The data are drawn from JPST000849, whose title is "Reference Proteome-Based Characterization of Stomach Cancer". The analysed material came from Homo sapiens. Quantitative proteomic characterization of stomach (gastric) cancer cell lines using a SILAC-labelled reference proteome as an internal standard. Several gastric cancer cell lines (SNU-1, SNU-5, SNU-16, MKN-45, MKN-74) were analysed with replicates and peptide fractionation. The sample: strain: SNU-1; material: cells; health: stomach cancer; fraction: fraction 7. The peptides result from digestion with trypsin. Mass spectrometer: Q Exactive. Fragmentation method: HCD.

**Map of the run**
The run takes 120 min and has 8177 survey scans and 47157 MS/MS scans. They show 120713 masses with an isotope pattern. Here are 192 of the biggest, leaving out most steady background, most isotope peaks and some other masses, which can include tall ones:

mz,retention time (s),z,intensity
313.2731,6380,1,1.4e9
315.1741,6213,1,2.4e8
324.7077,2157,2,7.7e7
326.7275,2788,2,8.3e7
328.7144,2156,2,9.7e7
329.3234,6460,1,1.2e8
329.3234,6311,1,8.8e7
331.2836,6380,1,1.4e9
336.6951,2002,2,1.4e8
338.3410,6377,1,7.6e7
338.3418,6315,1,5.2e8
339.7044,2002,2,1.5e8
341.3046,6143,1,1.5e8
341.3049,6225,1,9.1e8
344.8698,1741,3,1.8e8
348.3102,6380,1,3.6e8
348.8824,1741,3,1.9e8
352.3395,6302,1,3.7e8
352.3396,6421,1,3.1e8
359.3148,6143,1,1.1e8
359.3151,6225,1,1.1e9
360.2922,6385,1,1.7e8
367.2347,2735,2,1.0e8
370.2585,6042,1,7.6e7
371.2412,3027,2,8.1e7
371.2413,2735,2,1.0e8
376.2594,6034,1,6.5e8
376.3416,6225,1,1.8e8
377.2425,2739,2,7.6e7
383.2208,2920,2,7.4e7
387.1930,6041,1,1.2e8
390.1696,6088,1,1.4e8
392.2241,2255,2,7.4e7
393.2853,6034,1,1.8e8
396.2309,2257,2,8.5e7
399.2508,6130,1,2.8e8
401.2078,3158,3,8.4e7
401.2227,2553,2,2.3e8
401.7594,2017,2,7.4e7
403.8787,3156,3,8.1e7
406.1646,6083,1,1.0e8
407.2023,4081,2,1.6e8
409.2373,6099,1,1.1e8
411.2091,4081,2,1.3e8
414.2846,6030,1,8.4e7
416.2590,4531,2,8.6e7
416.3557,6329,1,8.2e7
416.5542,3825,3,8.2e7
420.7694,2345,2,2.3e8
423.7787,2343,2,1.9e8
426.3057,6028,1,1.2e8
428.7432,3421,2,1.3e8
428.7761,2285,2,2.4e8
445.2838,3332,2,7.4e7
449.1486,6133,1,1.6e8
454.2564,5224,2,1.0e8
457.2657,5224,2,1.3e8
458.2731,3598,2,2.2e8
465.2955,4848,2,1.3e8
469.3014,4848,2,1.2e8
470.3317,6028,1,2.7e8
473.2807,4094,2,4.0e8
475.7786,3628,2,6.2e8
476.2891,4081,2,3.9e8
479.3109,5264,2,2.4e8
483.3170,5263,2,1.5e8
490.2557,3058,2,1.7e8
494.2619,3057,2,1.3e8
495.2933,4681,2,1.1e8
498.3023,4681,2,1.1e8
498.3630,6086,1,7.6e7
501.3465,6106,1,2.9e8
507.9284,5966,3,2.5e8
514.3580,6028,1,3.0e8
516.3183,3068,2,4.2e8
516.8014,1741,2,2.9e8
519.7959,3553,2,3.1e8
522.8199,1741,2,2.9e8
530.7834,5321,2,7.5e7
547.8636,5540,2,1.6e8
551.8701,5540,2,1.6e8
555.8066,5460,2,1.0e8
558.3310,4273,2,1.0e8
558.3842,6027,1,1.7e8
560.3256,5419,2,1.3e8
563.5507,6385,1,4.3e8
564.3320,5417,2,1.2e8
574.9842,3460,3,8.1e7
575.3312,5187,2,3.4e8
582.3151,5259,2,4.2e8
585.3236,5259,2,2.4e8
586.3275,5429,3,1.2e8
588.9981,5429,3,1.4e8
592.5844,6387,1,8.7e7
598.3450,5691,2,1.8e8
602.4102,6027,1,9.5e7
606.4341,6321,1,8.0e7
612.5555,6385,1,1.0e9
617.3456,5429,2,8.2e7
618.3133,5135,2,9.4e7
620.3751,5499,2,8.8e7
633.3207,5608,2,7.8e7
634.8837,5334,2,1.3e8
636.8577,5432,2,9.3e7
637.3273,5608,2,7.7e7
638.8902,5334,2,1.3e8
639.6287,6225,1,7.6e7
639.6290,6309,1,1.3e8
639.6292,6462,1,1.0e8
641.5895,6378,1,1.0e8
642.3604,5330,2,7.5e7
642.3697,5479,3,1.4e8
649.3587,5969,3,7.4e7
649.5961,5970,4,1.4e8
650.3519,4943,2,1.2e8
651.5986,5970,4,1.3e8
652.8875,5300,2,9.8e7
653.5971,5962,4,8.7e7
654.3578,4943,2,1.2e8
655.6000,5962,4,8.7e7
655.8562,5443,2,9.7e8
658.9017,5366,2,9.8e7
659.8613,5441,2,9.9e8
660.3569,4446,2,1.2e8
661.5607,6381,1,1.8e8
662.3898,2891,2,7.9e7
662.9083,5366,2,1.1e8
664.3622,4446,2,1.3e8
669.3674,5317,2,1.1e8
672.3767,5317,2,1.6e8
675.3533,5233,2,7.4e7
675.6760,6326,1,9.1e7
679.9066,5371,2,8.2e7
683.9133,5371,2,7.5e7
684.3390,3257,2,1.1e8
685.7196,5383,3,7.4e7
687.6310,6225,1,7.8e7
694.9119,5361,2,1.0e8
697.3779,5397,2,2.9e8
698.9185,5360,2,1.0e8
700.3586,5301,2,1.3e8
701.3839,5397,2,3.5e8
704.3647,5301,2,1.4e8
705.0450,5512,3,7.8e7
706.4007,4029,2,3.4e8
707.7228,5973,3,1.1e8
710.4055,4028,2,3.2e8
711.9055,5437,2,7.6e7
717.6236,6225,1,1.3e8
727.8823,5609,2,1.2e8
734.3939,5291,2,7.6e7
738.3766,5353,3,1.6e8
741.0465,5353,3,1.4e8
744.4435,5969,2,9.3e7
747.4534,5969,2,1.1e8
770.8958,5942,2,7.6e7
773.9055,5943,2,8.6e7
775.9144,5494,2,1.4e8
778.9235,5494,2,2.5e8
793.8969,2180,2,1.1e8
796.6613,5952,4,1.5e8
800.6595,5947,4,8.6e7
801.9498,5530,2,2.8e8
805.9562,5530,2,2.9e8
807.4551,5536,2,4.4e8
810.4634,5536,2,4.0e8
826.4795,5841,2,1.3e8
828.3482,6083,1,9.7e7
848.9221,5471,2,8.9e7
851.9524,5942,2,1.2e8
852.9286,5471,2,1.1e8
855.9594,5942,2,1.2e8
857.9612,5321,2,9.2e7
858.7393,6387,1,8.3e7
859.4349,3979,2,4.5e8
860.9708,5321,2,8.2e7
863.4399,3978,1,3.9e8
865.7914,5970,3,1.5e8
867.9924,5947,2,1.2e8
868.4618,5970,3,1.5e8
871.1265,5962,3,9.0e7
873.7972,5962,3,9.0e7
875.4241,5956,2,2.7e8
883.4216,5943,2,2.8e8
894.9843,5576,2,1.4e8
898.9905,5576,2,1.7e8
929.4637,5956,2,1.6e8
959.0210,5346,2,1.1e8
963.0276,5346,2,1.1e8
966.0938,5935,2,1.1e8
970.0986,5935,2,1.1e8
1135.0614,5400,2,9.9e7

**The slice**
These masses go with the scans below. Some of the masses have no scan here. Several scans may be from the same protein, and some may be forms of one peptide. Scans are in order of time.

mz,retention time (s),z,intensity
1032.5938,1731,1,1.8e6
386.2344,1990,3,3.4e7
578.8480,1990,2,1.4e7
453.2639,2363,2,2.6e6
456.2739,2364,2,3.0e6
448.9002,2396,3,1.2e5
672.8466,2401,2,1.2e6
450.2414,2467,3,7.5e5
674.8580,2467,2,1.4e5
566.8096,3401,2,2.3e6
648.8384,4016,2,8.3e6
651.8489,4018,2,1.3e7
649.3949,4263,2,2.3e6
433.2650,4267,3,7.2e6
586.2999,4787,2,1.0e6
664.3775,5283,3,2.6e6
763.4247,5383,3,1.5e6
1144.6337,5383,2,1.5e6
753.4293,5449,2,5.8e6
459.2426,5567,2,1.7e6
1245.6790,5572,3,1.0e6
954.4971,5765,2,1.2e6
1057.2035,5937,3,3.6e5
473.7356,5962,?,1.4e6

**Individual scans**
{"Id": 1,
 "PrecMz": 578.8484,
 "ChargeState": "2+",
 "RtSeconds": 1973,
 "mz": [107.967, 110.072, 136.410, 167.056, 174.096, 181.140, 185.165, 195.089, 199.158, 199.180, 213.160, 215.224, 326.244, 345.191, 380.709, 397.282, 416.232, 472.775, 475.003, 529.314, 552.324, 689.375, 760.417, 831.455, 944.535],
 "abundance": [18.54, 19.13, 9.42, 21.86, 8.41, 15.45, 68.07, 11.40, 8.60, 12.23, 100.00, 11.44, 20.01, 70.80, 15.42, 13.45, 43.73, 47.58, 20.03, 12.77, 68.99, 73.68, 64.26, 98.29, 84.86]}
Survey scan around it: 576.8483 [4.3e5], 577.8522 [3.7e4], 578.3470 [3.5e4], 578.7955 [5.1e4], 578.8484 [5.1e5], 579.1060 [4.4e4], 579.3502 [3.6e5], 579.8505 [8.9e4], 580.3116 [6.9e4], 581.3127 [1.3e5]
Interpretation: VLIAAHGNSLR[+6.0201], 99%
Assigned peaks: {"213.160": "b2", "831.455": "y8", "944.535": "y9", "689.375": "y6", "345.191": "y6^2+", "552.324": "y5", "185.165": "a2", "760.417": "y7", "472.775": "y9^2+", "416.232": "y8^2+", "326.244": "b3", "110.072": "immonium H", "181.140": "y1", "380.709": "y7^2+", "397.282": "b4", "529.314": "y10^2+", "195.089": "int(HG)"}

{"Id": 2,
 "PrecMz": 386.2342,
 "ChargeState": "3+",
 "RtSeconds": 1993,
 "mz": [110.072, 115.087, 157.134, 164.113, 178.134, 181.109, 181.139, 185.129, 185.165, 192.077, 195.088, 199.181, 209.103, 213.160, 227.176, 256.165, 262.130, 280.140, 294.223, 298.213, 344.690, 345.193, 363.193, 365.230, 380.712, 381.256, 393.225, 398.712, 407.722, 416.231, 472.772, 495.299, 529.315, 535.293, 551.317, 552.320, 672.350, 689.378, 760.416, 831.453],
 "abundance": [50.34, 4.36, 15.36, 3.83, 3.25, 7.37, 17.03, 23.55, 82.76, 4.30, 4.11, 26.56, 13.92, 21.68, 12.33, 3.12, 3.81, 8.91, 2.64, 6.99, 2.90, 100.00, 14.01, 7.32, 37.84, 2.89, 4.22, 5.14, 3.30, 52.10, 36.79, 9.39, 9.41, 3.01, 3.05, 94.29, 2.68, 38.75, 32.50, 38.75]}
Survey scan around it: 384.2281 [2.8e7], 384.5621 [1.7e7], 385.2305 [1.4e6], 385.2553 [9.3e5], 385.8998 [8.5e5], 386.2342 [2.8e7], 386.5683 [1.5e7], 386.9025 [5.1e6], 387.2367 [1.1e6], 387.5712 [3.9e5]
Same neutral mass as scan 1, at another charge and at about the same time. Recurring here: that scan's y6, y6^2+, y7, y7^2+, y8, y8^2+, y9^2+ and y10^2+.
Interpretation: VLIAAHGNSLR[+6.0201], 99%
Assigned peaks: {"345.193": "y6^2+", "552.320": "y5", "185.165": "a2", "416.231": "y8^2+", "110.072": "immonium H", "689.378": "y6", "831.453": "y8", "380.712": "y7^2+", "472.772": "y9^2+", "760.416": "y7", "199.181": "int(LI-28)", "185.129": "int(IA)", "213.160": "b2", "181.139": "y1", "157.134": "int(IA-28)", "209.103": "int(AH)", "227.176": "int(LI)", "529.315": "y10^2+", "495.299": "y4", "280.140": "int(AAH)", "181.109": "int(AH-28)", "298.213": "int(LIA)", "393.225": "int(IAAH)", "195.088": "int(HG)", "164.113": "y1-17", "407.722": "y8-17^2+", "256.165": "int(IAA)", "535.293": "y5-17", "381.256": "y3", "672.350": "y6-17", "294.223": "y2"}

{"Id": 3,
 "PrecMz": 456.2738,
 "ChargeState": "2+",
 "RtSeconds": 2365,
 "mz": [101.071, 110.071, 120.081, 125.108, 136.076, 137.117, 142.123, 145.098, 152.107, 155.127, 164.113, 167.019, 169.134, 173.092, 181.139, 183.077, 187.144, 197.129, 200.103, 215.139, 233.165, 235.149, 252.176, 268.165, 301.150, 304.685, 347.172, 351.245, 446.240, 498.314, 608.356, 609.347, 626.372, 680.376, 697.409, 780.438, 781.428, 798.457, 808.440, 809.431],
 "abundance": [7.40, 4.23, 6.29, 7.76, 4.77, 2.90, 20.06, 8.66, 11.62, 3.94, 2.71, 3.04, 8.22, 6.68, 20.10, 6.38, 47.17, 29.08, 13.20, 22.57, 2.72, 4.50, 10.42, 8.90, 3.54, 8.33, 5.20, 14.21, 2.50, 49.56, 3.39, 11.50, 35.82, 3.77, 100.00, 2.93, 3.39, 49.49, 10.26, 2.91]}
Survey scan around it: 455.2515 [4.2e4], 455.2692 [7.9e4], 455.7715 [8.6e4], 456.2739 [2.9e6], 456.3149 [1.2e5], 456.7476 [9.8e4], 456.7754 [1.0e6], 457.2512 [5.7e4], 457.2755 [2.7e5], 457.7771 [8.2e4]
Interpretation: LTAQFVAR[+6.0201], 99%
Assigned peaks: {"697.409": "y6", "498.314": "y4", "798.457": "y7", "187.144": "a2", "626.372": "y5", "197.129": "b2-18", "215.139": "b2", "181.139": "y1", "351.245": "y3", "200.103": "int(AQ)", "609.347": "y5-17", "252.176": "y2", "268.165": "b3-18", "145.098": "int(TA-28)", "101.071": "immonium Q", "173.092": "int(TA)", "120.081": "immonium F", "347.172": "int(AQF)", "235.149": "y2-17", "680.376": "y6-17", "301.150": "int(TAQ)", "781.428": "y7-17", "164.113": "y1-17", "446.240": "int(AQFV)"}

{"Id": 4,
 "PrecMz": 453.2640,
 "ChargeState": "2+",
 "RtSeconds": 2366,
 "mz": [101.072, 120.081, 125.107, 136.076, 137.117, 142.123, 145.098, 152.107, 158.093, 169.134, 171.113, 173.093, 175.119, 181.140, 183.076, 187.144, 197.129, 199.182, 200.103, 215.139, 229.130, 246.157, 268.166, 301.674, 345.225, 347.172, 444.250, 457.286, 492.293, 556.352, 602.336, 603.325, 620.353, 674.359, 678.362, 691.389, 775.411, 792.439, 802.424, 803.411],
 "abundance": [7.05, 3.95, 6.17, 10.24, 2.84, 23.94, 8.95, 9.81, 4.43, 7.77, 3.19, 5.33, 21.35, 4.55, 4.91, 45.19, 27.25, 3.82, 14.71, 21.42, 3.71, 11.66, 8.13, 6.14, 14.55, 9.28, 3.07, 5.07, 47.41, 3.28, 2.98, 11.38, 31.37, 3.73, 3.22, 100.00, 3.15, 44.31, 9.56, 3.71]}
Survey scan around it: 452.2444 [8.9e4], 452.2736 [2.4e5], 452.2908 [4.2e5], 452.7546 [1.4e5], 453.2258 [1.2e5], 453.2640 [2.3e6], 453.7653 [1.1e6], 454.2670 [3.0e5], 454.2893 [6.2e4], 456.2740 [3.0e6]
Relative to scan 3, the neutral mass is about 6.02 Da lighter. Recurring here: that scan's b2. Moved by the same mass: scan 3's y1 to 175.119, y2 to 246.157, y3 to 345.225, y4 to 492.293, y5 to 620.353.
Interpretation: LTAQFVAR, 99%
Assigned peaks: {"691.389": "y6", "492.293": "y4", "187.144": "a2", "792.439": "y7", "620.353": "y5", "197.129": "b2-18", "215.139": "b2", "175.119": "y1", "200.103": "int(AQ)", "345.225": "y3", "246.157": "y2", "603.325": "y5-17", "347.172": "int(AQF)", "145.098": "int(TA-28)", "268.166": "b3-18", "101.072": "immonium Q", "173.093": "int(TA)", "158.093": "y1-17", "120.081": "immonium F", "674.359": "y6-17", "229.130": "y2-17", "171.113": "int(VA)", "775.411": "y7-17"}

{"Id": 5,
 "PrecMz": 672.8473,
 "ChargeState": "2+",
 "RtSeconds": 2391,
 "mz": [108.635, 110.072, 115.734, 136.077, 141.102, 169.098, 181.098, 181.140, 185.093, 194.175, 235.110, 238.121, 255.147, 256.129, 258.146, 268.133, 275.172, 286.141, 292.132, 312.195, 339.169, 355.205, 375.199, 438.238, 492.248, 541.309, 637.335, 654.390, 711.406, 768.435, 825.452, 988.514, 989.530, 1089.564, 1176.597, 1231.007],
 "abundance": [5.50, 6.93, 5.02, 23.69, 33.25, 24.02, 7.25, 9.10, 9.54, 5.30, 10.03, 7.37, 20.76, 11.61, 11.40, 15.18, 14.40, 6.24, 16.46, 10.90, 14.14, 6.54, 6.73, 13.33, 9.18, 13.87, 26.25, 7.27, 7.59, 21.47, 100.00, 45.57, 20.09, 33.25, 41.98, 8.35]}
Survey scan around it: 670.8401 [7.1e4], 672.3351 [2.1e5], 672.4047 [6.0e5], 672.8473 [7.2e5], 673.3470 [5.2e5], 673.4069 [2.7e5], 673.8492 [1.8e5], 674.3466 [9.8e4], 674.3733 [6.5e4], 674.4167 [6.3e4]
Interpretation: APSTYGGGLSVSSR[+6.0201], 99%
Assigned peaks: {"825.452": "y9", "988.514": "y10", "1176.597": "y12", "141.102": "a2", "1089.564": "y11", "637.335": "y13^2+", "169.098": "b2", "136.077": "immonium Y", "768.435": "y8", "268.133": "int(PST-18)", "339.169": "b4-18", "541.309": "y5", "256.129": "b3", "258.146": "int(GLS)", "185.093": "int(PS)", "181.140": "y1", "711.406": "y7", "238.121": "b3-18", "654.390": "y6", "355.205": "y3", "286.141": "int(PST)"}

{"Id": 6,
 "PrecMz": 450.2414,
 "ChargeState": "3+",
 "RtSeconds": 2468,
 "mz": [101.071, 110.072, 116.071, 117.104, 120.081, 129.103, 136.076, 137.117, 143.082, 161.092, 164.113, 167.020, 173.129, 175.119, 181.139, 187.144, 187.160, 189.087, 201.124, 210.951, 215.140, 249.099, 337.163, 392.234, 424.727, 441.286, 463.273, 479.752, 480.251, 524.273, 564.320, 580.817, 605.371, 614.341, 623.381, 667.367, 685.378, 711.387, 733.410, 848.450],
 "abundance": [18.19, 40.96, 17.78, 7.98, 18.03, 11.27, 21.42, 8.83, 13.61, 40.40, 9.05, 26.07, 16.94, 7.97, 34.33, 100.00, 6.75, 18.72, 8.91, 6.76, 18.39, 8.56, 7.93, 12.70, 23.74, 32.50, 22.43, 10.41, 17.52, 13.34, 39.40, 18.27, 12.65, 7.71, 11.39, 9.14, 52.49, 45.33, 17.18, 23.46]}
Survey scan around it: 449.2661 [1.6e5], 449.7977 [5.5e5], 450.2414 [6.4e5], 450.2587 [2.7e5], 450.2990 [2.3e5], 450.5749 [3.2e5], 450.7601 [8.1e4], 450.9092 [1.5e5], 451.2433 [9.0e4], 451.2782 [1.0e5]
Interpretation: TSLAQHFTAGPGR[+6.0201], 99%
Assigned peaks: {"711.387": "y7", "110.072": "immonium H", "161.092": "a2", "564.320": "y6", "181.139": "y1", "424.727": "y8^2+", "848.450": "y8", "463.273": "y5", "189.087": "b2", "580.817": "y11^2+", "101.071": "immonium Q", "120.081": "immonium F", "173.129": "int(SL-28)", "524.273": "y10^2+", "392.234": "y4", "479.752": "y9-18^2+", "164.113": "y1-17", "201.124": "int(SL)", "337.163": "int(AQH)"}

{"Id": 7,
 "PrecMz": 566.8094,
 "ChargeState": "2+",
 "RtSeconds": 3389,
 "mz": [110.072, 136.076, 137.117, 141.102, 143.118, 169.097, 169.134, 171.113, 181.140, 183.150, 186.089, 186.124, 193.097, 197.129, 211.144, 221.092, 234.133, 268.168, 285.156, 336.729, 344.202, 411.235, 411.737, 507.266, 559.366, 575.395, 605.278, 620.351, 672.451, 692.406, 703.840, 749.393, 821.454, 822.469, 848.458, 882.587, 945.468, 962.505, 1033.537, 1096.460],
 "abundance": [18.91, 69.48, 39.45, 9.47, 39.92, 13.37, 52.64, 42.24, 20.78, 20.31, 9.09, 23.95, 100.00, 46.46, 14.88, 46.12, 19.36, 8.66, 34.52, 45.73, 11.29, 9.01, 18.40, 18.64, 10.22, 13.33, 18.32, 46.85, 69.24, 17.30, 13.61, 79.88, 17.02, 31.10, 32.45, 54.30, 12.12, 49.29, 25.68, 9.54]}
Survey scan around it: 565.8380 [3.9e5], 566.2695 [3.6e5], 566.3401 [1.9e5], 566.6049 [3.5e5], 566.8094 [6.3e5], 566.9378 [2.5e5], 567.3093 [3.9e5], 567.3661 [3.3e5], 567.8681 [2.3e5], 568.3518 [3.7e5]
Interpretation: VANVELYYR[+6.0201], 99%
Assigned peaks: {"749.393": "y5", "136.076": "immonium Y", "962.505": "y7", "620.351": "y4", "171.113": "b2", "143.118": "a2", "285.156": "b3", "848.458": "y6", "1033.537": "y8", "181.140": "y1", "507.266": "y3", "344.202": "y2"}

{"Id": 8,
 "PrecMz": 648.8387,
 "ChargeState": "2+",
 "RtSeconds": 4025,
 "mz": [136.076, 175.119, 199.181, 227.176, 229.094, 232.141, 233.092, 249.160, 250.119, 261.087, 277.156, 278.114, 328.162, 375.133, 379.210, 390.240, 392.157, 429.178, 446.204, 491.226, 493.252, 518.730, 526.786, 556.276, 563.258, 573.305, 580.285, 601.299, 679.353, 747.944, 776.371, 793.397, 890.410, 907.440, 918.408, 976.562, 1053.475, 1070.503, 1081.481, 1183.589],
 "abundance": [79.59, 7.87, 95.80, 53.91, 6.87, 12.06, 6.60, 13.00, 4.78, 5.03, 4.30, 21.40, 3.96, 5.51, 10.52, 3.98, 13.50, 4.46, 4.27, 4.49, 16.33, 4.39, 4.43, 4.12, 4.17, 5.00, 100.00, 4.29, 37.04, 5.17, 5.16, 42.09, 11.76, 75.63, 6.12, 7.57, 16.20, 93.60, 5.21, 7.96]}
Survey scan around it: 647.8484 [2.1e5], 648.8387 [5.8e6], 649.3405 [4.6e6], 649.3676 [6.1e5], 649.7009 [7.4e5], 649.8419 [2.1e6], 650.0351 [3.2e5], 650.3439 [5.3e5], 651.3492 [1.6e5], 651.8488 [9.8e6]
Interpretation: LLYNNVSNFGR, 99%
Assigned peaks: {"580.285": "y5", "199.181": "a2", "1070.503": "y9", "136.076": "immonium Y", "907.440": "y8", "227.176": "b2", "793.397": "y7", "679.353": "y6", "278.114": "int(YN)", "493.252": "y4", "1053.475": "y9-17", "392.157": "int(YNN)", "249.160": "int(LY-28)", "232.141": "y2", "890.410": "y8-17", "379.210": "y3", "1183.589": "y10", "175.119": "y1", "229.094": "int(NN)", "776.371": "y7-17", "250.119": "int(YN-28)", "491.226": "int(YNNV)", "277.156": "int(LY)", "601.299": "b5-17", "563.258": "y5-17", "390.240": "b3", "328.162": "int(NNV)"}

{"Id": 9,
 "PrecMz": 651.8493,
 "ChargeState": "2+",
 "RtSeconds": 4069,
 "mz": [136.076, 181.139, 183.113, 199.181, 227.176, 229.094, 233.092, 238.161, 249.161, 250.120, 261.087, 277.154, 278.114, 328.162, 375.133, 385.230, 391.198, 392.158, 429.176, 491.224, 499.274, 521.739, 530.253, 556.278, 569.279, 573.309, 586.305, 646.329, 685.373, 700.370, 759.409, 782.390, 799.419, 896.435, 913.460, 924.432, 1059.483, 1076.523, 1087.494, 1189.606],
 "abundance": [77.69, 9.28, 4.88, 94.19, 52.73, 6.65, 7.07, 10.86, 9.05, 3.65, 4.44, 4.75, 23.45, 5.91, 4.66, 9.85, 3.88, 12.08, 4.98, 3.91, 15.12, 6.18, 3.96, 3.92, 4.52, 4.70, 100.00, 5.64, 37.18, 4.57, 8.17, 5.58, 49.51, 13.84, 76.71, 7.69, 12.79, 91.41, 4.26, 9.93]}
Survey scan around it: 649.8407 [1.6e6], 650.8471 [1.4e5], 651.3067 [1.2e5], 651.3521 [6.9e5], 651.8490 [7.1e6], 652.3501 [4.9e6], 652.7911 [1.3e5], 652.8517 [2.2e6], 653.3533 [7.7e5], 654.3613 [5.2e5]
Relative to scan 8, the neutral mass is about 6.02 Da heavier. Shared peaks include scan 8's b2. Moved by the same mass: that scan's y1 to 181.139, y2 to 238.161, y3 to 385.230, y4 to 499.274, y5 to 586.305.
Interpretation: LLYNNVSNFGR[+6.0201], 99%
Assigned peaks: {"586.305": "y5", "199.181": "a2", "1076.523": "y9", "136.076": "immonium Y", "913.460": "y8", "227.176": "b2", "799.419": "y7", "685.373": "y6", "278.114": "int(YN)", "499.274": "y4", "896.435": "y8-17", "392.158": "int(YNN)", "238.161": "y2", "1189.606": "y10", "385.230": "y3", "181.139": "y1", "249.161": "int(LY-28)", "229.094": "int(NN)", "328.162": "int(NNV)", "782.390": "y7-17", "277.154": "int(LY)", "700.370": "b6-17", "569.279": "y5-17", "530.253": "y9-17^2+", "491.224": "int(YNNV)", "391.198": "int(LYN)", "250.120": "int(YN-28)"}

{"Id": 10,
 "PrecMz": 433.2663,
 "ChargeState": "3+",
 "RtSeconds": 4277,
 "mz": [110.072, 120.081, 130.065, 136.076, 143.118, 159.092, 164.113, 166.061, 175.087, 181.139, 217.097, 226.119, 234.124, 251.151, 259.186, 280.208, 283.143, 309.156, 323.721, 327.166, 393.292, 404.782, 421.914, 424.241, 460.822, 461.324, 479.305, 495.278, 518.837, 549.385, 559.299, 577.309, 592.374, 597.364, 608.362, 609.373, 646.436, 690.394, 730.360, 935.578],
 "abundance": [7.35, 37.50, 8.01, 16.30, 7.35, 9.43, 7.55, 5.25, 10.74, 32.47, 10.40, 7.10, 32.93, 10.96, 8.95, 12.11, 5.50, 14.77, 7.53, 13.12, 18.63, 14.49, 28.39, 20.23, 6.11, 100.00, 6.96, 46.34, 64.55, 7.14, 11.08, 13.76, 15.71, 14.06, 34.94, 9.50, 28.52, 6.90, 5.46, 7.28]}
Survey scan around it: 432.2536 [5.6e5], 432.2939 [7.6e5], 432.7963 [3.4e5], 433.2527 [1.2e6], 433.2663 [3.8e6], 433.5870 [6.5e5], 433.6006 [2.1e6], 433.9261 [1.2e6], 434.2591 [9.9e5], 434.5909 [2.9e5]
Interpretation: NFDLR[+6.0201]PGVIVR[+6.0201], 99%
Assigned peaks: {"461.324": "y8^2+", "518.837": "y9^2+", "120.081": "immonium F", "234.124": "a2", "181.139": "y1", "646.436": "y6", "393.292": "y3", "592.374": "y10^2+", "404.782": "y7^2+", "280.208": "y2", "164.113": "y1-17", "323.721": "y6^2+", "549.385": "y5"}

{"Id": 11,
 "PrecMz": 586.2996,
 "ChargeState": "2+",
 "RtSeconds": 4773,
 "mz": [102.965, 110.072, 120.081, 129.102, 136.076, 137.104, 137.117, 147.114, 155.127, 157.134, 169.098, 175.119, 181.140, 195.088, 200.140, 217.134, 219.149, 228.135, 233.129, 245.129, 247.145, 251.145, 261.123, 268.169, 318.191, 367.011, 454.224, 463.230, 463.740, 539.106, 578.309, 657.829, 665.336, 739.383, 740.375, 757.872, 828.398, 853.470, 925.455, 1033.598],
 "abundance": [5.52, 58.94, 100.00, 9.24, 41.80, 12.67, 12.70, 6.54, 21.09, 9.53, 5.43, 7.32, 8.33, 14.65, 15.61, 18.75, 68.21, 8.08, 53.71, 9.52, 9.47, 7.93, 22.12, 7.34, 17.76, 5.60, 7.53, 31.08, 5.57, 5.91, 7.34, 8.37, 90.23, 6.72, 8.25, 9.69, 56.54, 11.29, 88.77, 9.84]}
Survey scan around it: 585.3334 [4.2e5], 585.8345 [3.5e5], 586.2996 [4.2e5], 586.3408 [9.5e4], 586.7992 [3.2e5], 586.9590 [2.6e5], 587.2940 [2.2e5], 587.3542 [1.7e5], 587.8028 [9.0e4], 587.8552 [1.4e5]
Interpretation: FVPYSYFSR[+6.0201], 99%
Assigned peaks: {"120.081": "immonium F", "665.336": "y5", "925.455": "y7", "219.149": "a2", "828.398": "y6", "233.129": "int(PY-28)", "136.076": "immonium Y", "463.230": "y7^2+", "261.123": "int(PY)", "247.145": "b2", "181.140": "y1", "251.145": "y2-17", "454.224": "y7-18^2+", "578.309": "y4", "268.169": "y2"}

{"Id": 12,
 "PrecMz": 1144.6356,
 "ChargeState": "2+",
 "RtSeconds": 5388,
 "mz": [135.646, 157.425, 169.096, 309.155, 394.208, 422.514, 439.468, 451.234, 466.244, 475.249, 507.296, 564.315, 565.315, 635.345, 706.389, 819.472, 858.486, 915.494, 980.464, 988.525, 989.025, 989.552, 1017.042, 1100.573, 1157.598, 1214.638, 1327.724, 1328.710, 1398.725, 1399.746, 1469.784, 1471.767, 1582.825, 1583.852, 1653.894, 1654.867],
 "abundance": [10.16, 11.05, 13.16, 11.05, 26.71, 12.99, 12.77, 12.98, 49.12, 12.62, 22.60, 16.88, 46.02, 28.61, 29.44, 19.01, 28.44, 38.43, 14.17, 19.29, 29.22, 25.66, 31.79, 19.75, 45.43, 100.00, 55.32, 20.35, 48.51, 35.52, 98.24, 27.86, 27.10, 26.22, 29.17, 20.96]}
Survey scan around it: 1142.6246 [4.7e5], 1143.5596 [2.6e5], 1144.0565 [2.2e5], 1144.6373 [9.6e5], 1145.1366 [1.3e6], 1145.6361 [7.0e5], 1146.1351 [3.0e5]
Interpretation: GVVGPGPAAIAALGGGGAGPPVVGGGGGR[+6.0201], 99%
Assigned peaks: {"1214.638": "y16", "1469.784": "y19", "1327.724": "y17", "466.244": "y6", "565.315": "y7", "1157.598": "y15", "915.494": "y11", "1017.042": "y26^2+", "706.389": "b9", "989.025": "y25^2+ isotope", "1653.894": "y21", "635.345": "b8", "858.486": "y10", "394.208": "int(PGPAA)", "1100.573": "y14", "988.525": "y25^2+", "819.472": "b10", "564.315": "b7", "169.096": "int(PA)", "309.155": "int(GPGP)"}

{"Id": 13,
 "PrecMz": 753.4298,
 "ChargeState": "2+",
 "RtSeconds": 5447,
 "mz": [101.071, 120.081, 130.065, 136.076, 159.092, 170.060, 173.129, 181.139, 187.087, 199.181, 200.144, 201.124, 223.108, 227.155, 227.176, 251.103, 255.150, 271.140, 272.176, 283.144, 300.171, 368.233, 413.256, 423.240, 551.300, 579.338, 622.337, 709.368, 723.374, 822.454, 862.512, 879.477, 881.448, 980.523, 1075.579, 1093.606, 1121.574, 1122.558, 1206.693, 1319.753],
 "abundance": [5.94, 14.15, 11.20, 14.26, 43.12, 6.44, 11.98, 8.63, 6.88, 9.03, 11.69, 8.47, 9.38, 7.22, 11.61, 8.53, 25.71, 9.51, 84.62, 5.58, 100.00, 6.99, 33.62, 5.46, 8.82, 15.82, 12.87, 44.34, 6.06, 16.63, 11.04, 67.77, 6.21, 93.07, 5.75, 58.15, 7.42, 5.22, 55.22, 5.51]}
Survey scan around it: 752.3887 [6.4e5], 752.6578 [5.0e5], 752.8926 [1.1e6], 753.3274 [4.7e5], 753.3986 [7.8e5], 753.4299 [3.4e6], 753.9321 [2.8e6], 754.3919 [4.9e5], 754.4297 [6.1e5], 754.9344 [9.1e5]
Interpretation: WLLLTGISAQQNR[+6.0201], 99%
Assigned peaks: {"300.171": "b2", "980.523": "y9", "272.176": "a2", "879.477": "y8", "1093.606": "y10", "1206.693": "y11", "709.368": "y6", "159.092": "immonium W", "413.256": "b3", "822.454": "y7", "622.337": "y5", "173.129": "int(IS-28)", "227.176": "int(LL)", "199.181": "int(LL-28)", "551.300": "y4", "181.139": "y1", "201.124": "int(IS)", "101.071": "immonium Q", "423.240": "y3"}

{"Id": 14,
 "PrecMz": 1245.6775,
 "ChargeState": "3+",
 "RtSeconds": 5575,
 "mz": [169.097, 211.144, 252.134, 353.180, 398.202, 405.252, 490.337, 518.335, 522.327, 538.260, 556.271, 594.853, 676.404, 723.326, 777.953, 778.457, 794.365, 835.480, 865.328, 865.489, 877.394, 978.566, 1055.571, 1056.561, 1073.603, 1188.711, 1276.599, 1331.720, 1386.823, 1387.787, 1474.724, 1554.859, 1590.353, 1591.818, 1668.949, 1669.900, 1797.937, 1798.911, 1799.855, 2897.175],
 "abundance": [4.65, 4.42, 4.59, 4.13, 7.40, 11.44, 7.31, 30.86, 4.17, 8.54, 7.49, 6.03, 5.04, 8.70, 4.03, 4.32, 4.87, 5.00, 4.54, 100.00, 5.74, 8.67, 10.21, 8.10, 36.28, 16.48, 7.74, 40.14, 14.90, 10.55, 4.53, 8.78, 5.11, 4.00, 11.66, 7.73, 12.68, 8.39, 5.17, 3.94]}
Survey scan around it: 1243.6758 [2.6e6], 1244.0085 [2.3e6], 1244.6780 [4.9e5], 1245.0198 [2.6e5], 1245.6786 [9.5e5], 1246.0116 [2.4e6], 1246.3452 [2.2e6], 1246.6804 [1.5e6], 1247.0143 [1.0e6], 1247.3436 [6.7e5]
Interpretation: ASPATQPPPLLPPSATGPDATVGGPAPTPLLPPSATASVK[+8.0142], 60%; else none of these, 40%
Assigned peaks: {"865.489": "y9", "1331.720": "y29^2+", "1073.603": "b11", "518.335": "int(PPPLL)", "1188.711": "y12", "1386.823": "y14", "1668.949": "y18", "405.252": "int(PPPL)", "1055.571": "b11-18", "978.566": "y10", "538.260": "b6-18", "1056.561": "b11-17", "556.271": "b6", "398.202": "int(PATQ)", "594.853": "y12^2+", "1590.353": "y34^2+", "169.097": "int(PA)", "211.144": "int(PL)", "778.457": "y16^2+ isotope", "522.327": "int(PTPLL)", "353.180": "int(PPSA)", "777.953": "y16^2+"}

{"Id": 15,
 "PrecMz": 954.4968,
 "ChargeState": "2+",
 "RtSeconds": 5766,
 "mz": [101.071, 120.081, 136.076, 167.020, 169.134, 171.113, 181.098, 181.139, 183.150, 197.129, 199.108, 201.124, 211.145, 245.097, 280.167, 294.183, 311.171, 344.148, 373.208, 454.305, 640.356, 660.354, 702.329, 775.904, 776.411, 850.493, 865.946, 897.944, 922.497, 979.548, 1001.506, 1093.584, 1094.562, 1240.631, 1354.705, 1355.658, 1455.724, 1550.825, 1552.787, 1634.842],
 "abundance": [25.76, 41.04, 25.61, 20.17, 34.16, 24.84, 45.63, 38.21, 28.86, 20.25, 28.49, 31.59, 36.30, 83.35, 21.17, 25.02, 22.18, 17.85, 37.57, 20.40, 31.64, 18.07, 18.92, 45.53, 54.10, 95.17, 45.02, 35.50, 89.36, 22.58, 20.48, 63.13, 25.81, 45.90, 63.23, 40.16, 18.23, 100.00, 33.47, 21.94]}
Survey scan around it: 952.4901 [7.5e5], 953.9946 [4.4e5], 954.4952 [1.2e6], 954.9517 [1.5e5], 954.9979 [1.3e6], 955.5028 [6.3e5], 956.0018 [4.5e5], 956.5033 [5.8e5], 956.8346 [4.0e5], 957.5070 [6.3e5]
Interpretation: IPM[+15.9949]PVNFNEPLSMLQR[+6.0201], 99%
Assigned peaks: {"1550.825": "y13", "850.493": "y7", "922.497": "p-64^2+", "245.097": "int(PM[+15.9949])", "1354.705": "y11", "1093.584": "y9", "776.411": "y13^2+ isotope", "1240.631": "y10", "775.904": "y13^2+", "120.081": "immonium F", "1355.658": "b12", "181.139": "y1", "211.145": "b2", "897.944": "y15^2+", "169.134": "int(PV-28)", "640.356": "y5", "201.124": "int(LS)", "183.150": "a2", "101.071": "immonium Q", "294.183": "b3-64", "979.548": "y8", "311.171": "int(PVN)", "197.129": "int(PV)", "702.329": "int(PM[+15.9949]PVNF)"}

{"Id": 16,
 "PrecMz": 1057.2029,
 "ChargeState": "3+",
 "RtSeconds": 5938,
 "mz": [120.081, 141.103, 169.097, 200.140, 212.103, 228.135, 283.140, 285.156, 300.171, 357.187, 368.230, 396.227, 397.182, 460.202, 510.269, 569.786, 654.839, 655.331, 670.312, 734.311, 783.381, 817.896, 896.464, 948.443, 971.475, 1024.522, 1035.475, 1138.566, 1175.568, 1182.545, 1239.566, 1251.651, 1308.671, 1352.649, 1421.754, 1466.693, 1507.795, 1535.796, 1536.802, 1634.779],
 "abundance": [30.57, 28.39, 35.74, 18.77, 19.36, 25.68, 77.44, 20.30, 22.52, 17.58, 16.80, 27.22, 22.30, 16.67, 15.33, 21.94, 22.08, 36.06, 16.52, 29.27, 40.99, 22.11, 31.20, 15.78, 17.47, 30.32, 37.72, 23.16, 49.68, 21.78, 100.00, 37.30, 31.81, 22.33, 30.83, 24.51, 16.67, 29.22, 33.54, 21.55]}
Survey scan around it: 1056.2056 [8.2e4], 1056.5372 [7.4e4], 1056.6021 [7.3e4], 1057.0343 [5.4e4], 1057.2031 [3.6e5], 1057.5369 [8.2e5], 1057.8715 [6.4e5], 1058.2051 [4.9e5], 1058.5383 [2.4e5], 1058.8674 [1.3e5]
Interpretation: FQEHLQLQNLGINPANIGFSTLTM[+15.9949]ESDK[+8.0142], 90%
Assigned peaks: {"1239.566": "y11", "283.140": "int(NPA)", "1175.568": "y11-64", "783.381": "b6", "1035.475": "y9", "1251.651": "b10", "169.097": "int(PA)", "1536.802": "b13 isotope", "1308.671": "b11", "896.464": "b7", "1421.754": "b12", "120.081": "immonium F", "1024.522": "b8", "734.311": "y6", "1535.796": "b13", "141.103": "int(PA-28)", "396.227": "int(INPA)", "228.135": "int(NL)", "1466.693": "y13", "1138.566": "b9", "1352.649": "y12", "397.182": "int(NPAN)", "817.896": "y15^2+", "654.839": "b11^2+", "569.786": "b9^2+", "1182.545": "y10", "1634.779": "y15", "285.156": "int(NLG)", "212.103": "int(NP)", "200.140": "int(NL-28)", "357.187": "y3", "971.475": "y9-64", "1507.795": "a13", "670.312": "y6-64", "948.443": "y8"}

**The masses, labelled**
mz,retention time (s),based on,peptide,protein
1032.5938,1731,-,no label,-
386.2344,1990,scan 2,VLIAAHGNSLR[+6.0201],PGAM1 (or a close relative)
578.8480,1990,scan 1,VLIAAHGNSLR[+6.0201],PGAM1 (or a close relative)
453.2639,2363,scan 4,LTAQFVAR,SF3A1
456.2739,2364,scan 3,LTAQFVAR[+6.0201],SF3A1
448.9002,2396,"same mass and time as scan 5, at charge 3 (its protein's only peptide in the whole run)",APSTYGGGLSVSSR[+6.0201],"KRT16 (or a close relative), a contaminant (rests on one peptide)"
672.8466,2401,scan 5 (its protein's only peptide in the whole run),APSTYGGGLSVSSR[+6.0201],"KRT16 (or a close relative), a contaminant (rests on one peptide)"
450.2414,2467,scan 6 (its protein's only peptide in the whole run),TSLAQHFTAGPGR[+6.0201],TRMT2A (rests on one peptide)
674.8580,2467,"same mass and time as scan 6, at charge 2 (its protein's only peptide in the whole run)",TSLAQHFTAGPGR[+6.0201],TRMT2A (rests on one peptide)
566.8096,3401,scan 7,VANVELYYR[+6.0201],CLTC
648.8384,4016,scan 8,LLYNNVSNFGR,CLTC
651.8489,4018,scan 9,LLYNNVSNFGR[+6.0201],CLTC
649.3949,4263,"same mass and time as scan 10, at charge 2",NFDLR[+6.0201]PGVIVR[+6.0201],MAT2A (or a close relative)
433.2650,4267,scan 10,NFDLR[+6.0201]PGVIVR[+6.0201],MAT2A (or a close relative)
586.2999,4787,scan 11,FVPYSYFSR[+6.0201],OSBP
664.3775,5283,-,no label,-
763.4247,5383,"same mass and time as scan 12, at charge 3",GVVGPGPAAIAALGGGGAGPPVVGGGGGR[+6.0201],OSBP
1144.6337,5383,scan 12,GVVGPGPAAIAALGGGGAGPPVVGGGGGR[+6.0201],OSBP
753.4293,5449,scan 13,WLLLTGISAQQNR[+6.0201],CLTC
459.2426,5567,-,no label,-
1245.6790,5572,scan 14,ASPATQPPPLLPPSATGPDATVGGPAPTPLLPPSATASVK[+8.0142] (uncertain),"KHDRBS1, if the peptide is right"
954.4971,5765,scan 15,IPM[+15.9949]PVNFNEPLSMLQR[+6.0201],OSBP (or a close relative)
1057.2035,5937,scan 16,FQEHLQLQNLGINPANIGFSTLTM[+15.9949]ESDK[+8.0142],CLTC
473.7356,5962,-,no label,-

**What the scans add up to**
- Scans 7, 8, 9, 13 and 16: 4 peptides of Clathrin heavy chain 1 (CLTC, Q00610). These scans cover residues 9-36, 164-176, 1216-1226 and 1398-1406 of its 1675 residues.
- Scans 11, 12 and 15: 3 peptides of Oxysterol-binding protein 1 (OSBP, P22059). These scans cover residues 8-36, 434-449 and 613-621 of its 807 residues. 1 of the peptides could also come from a close relative.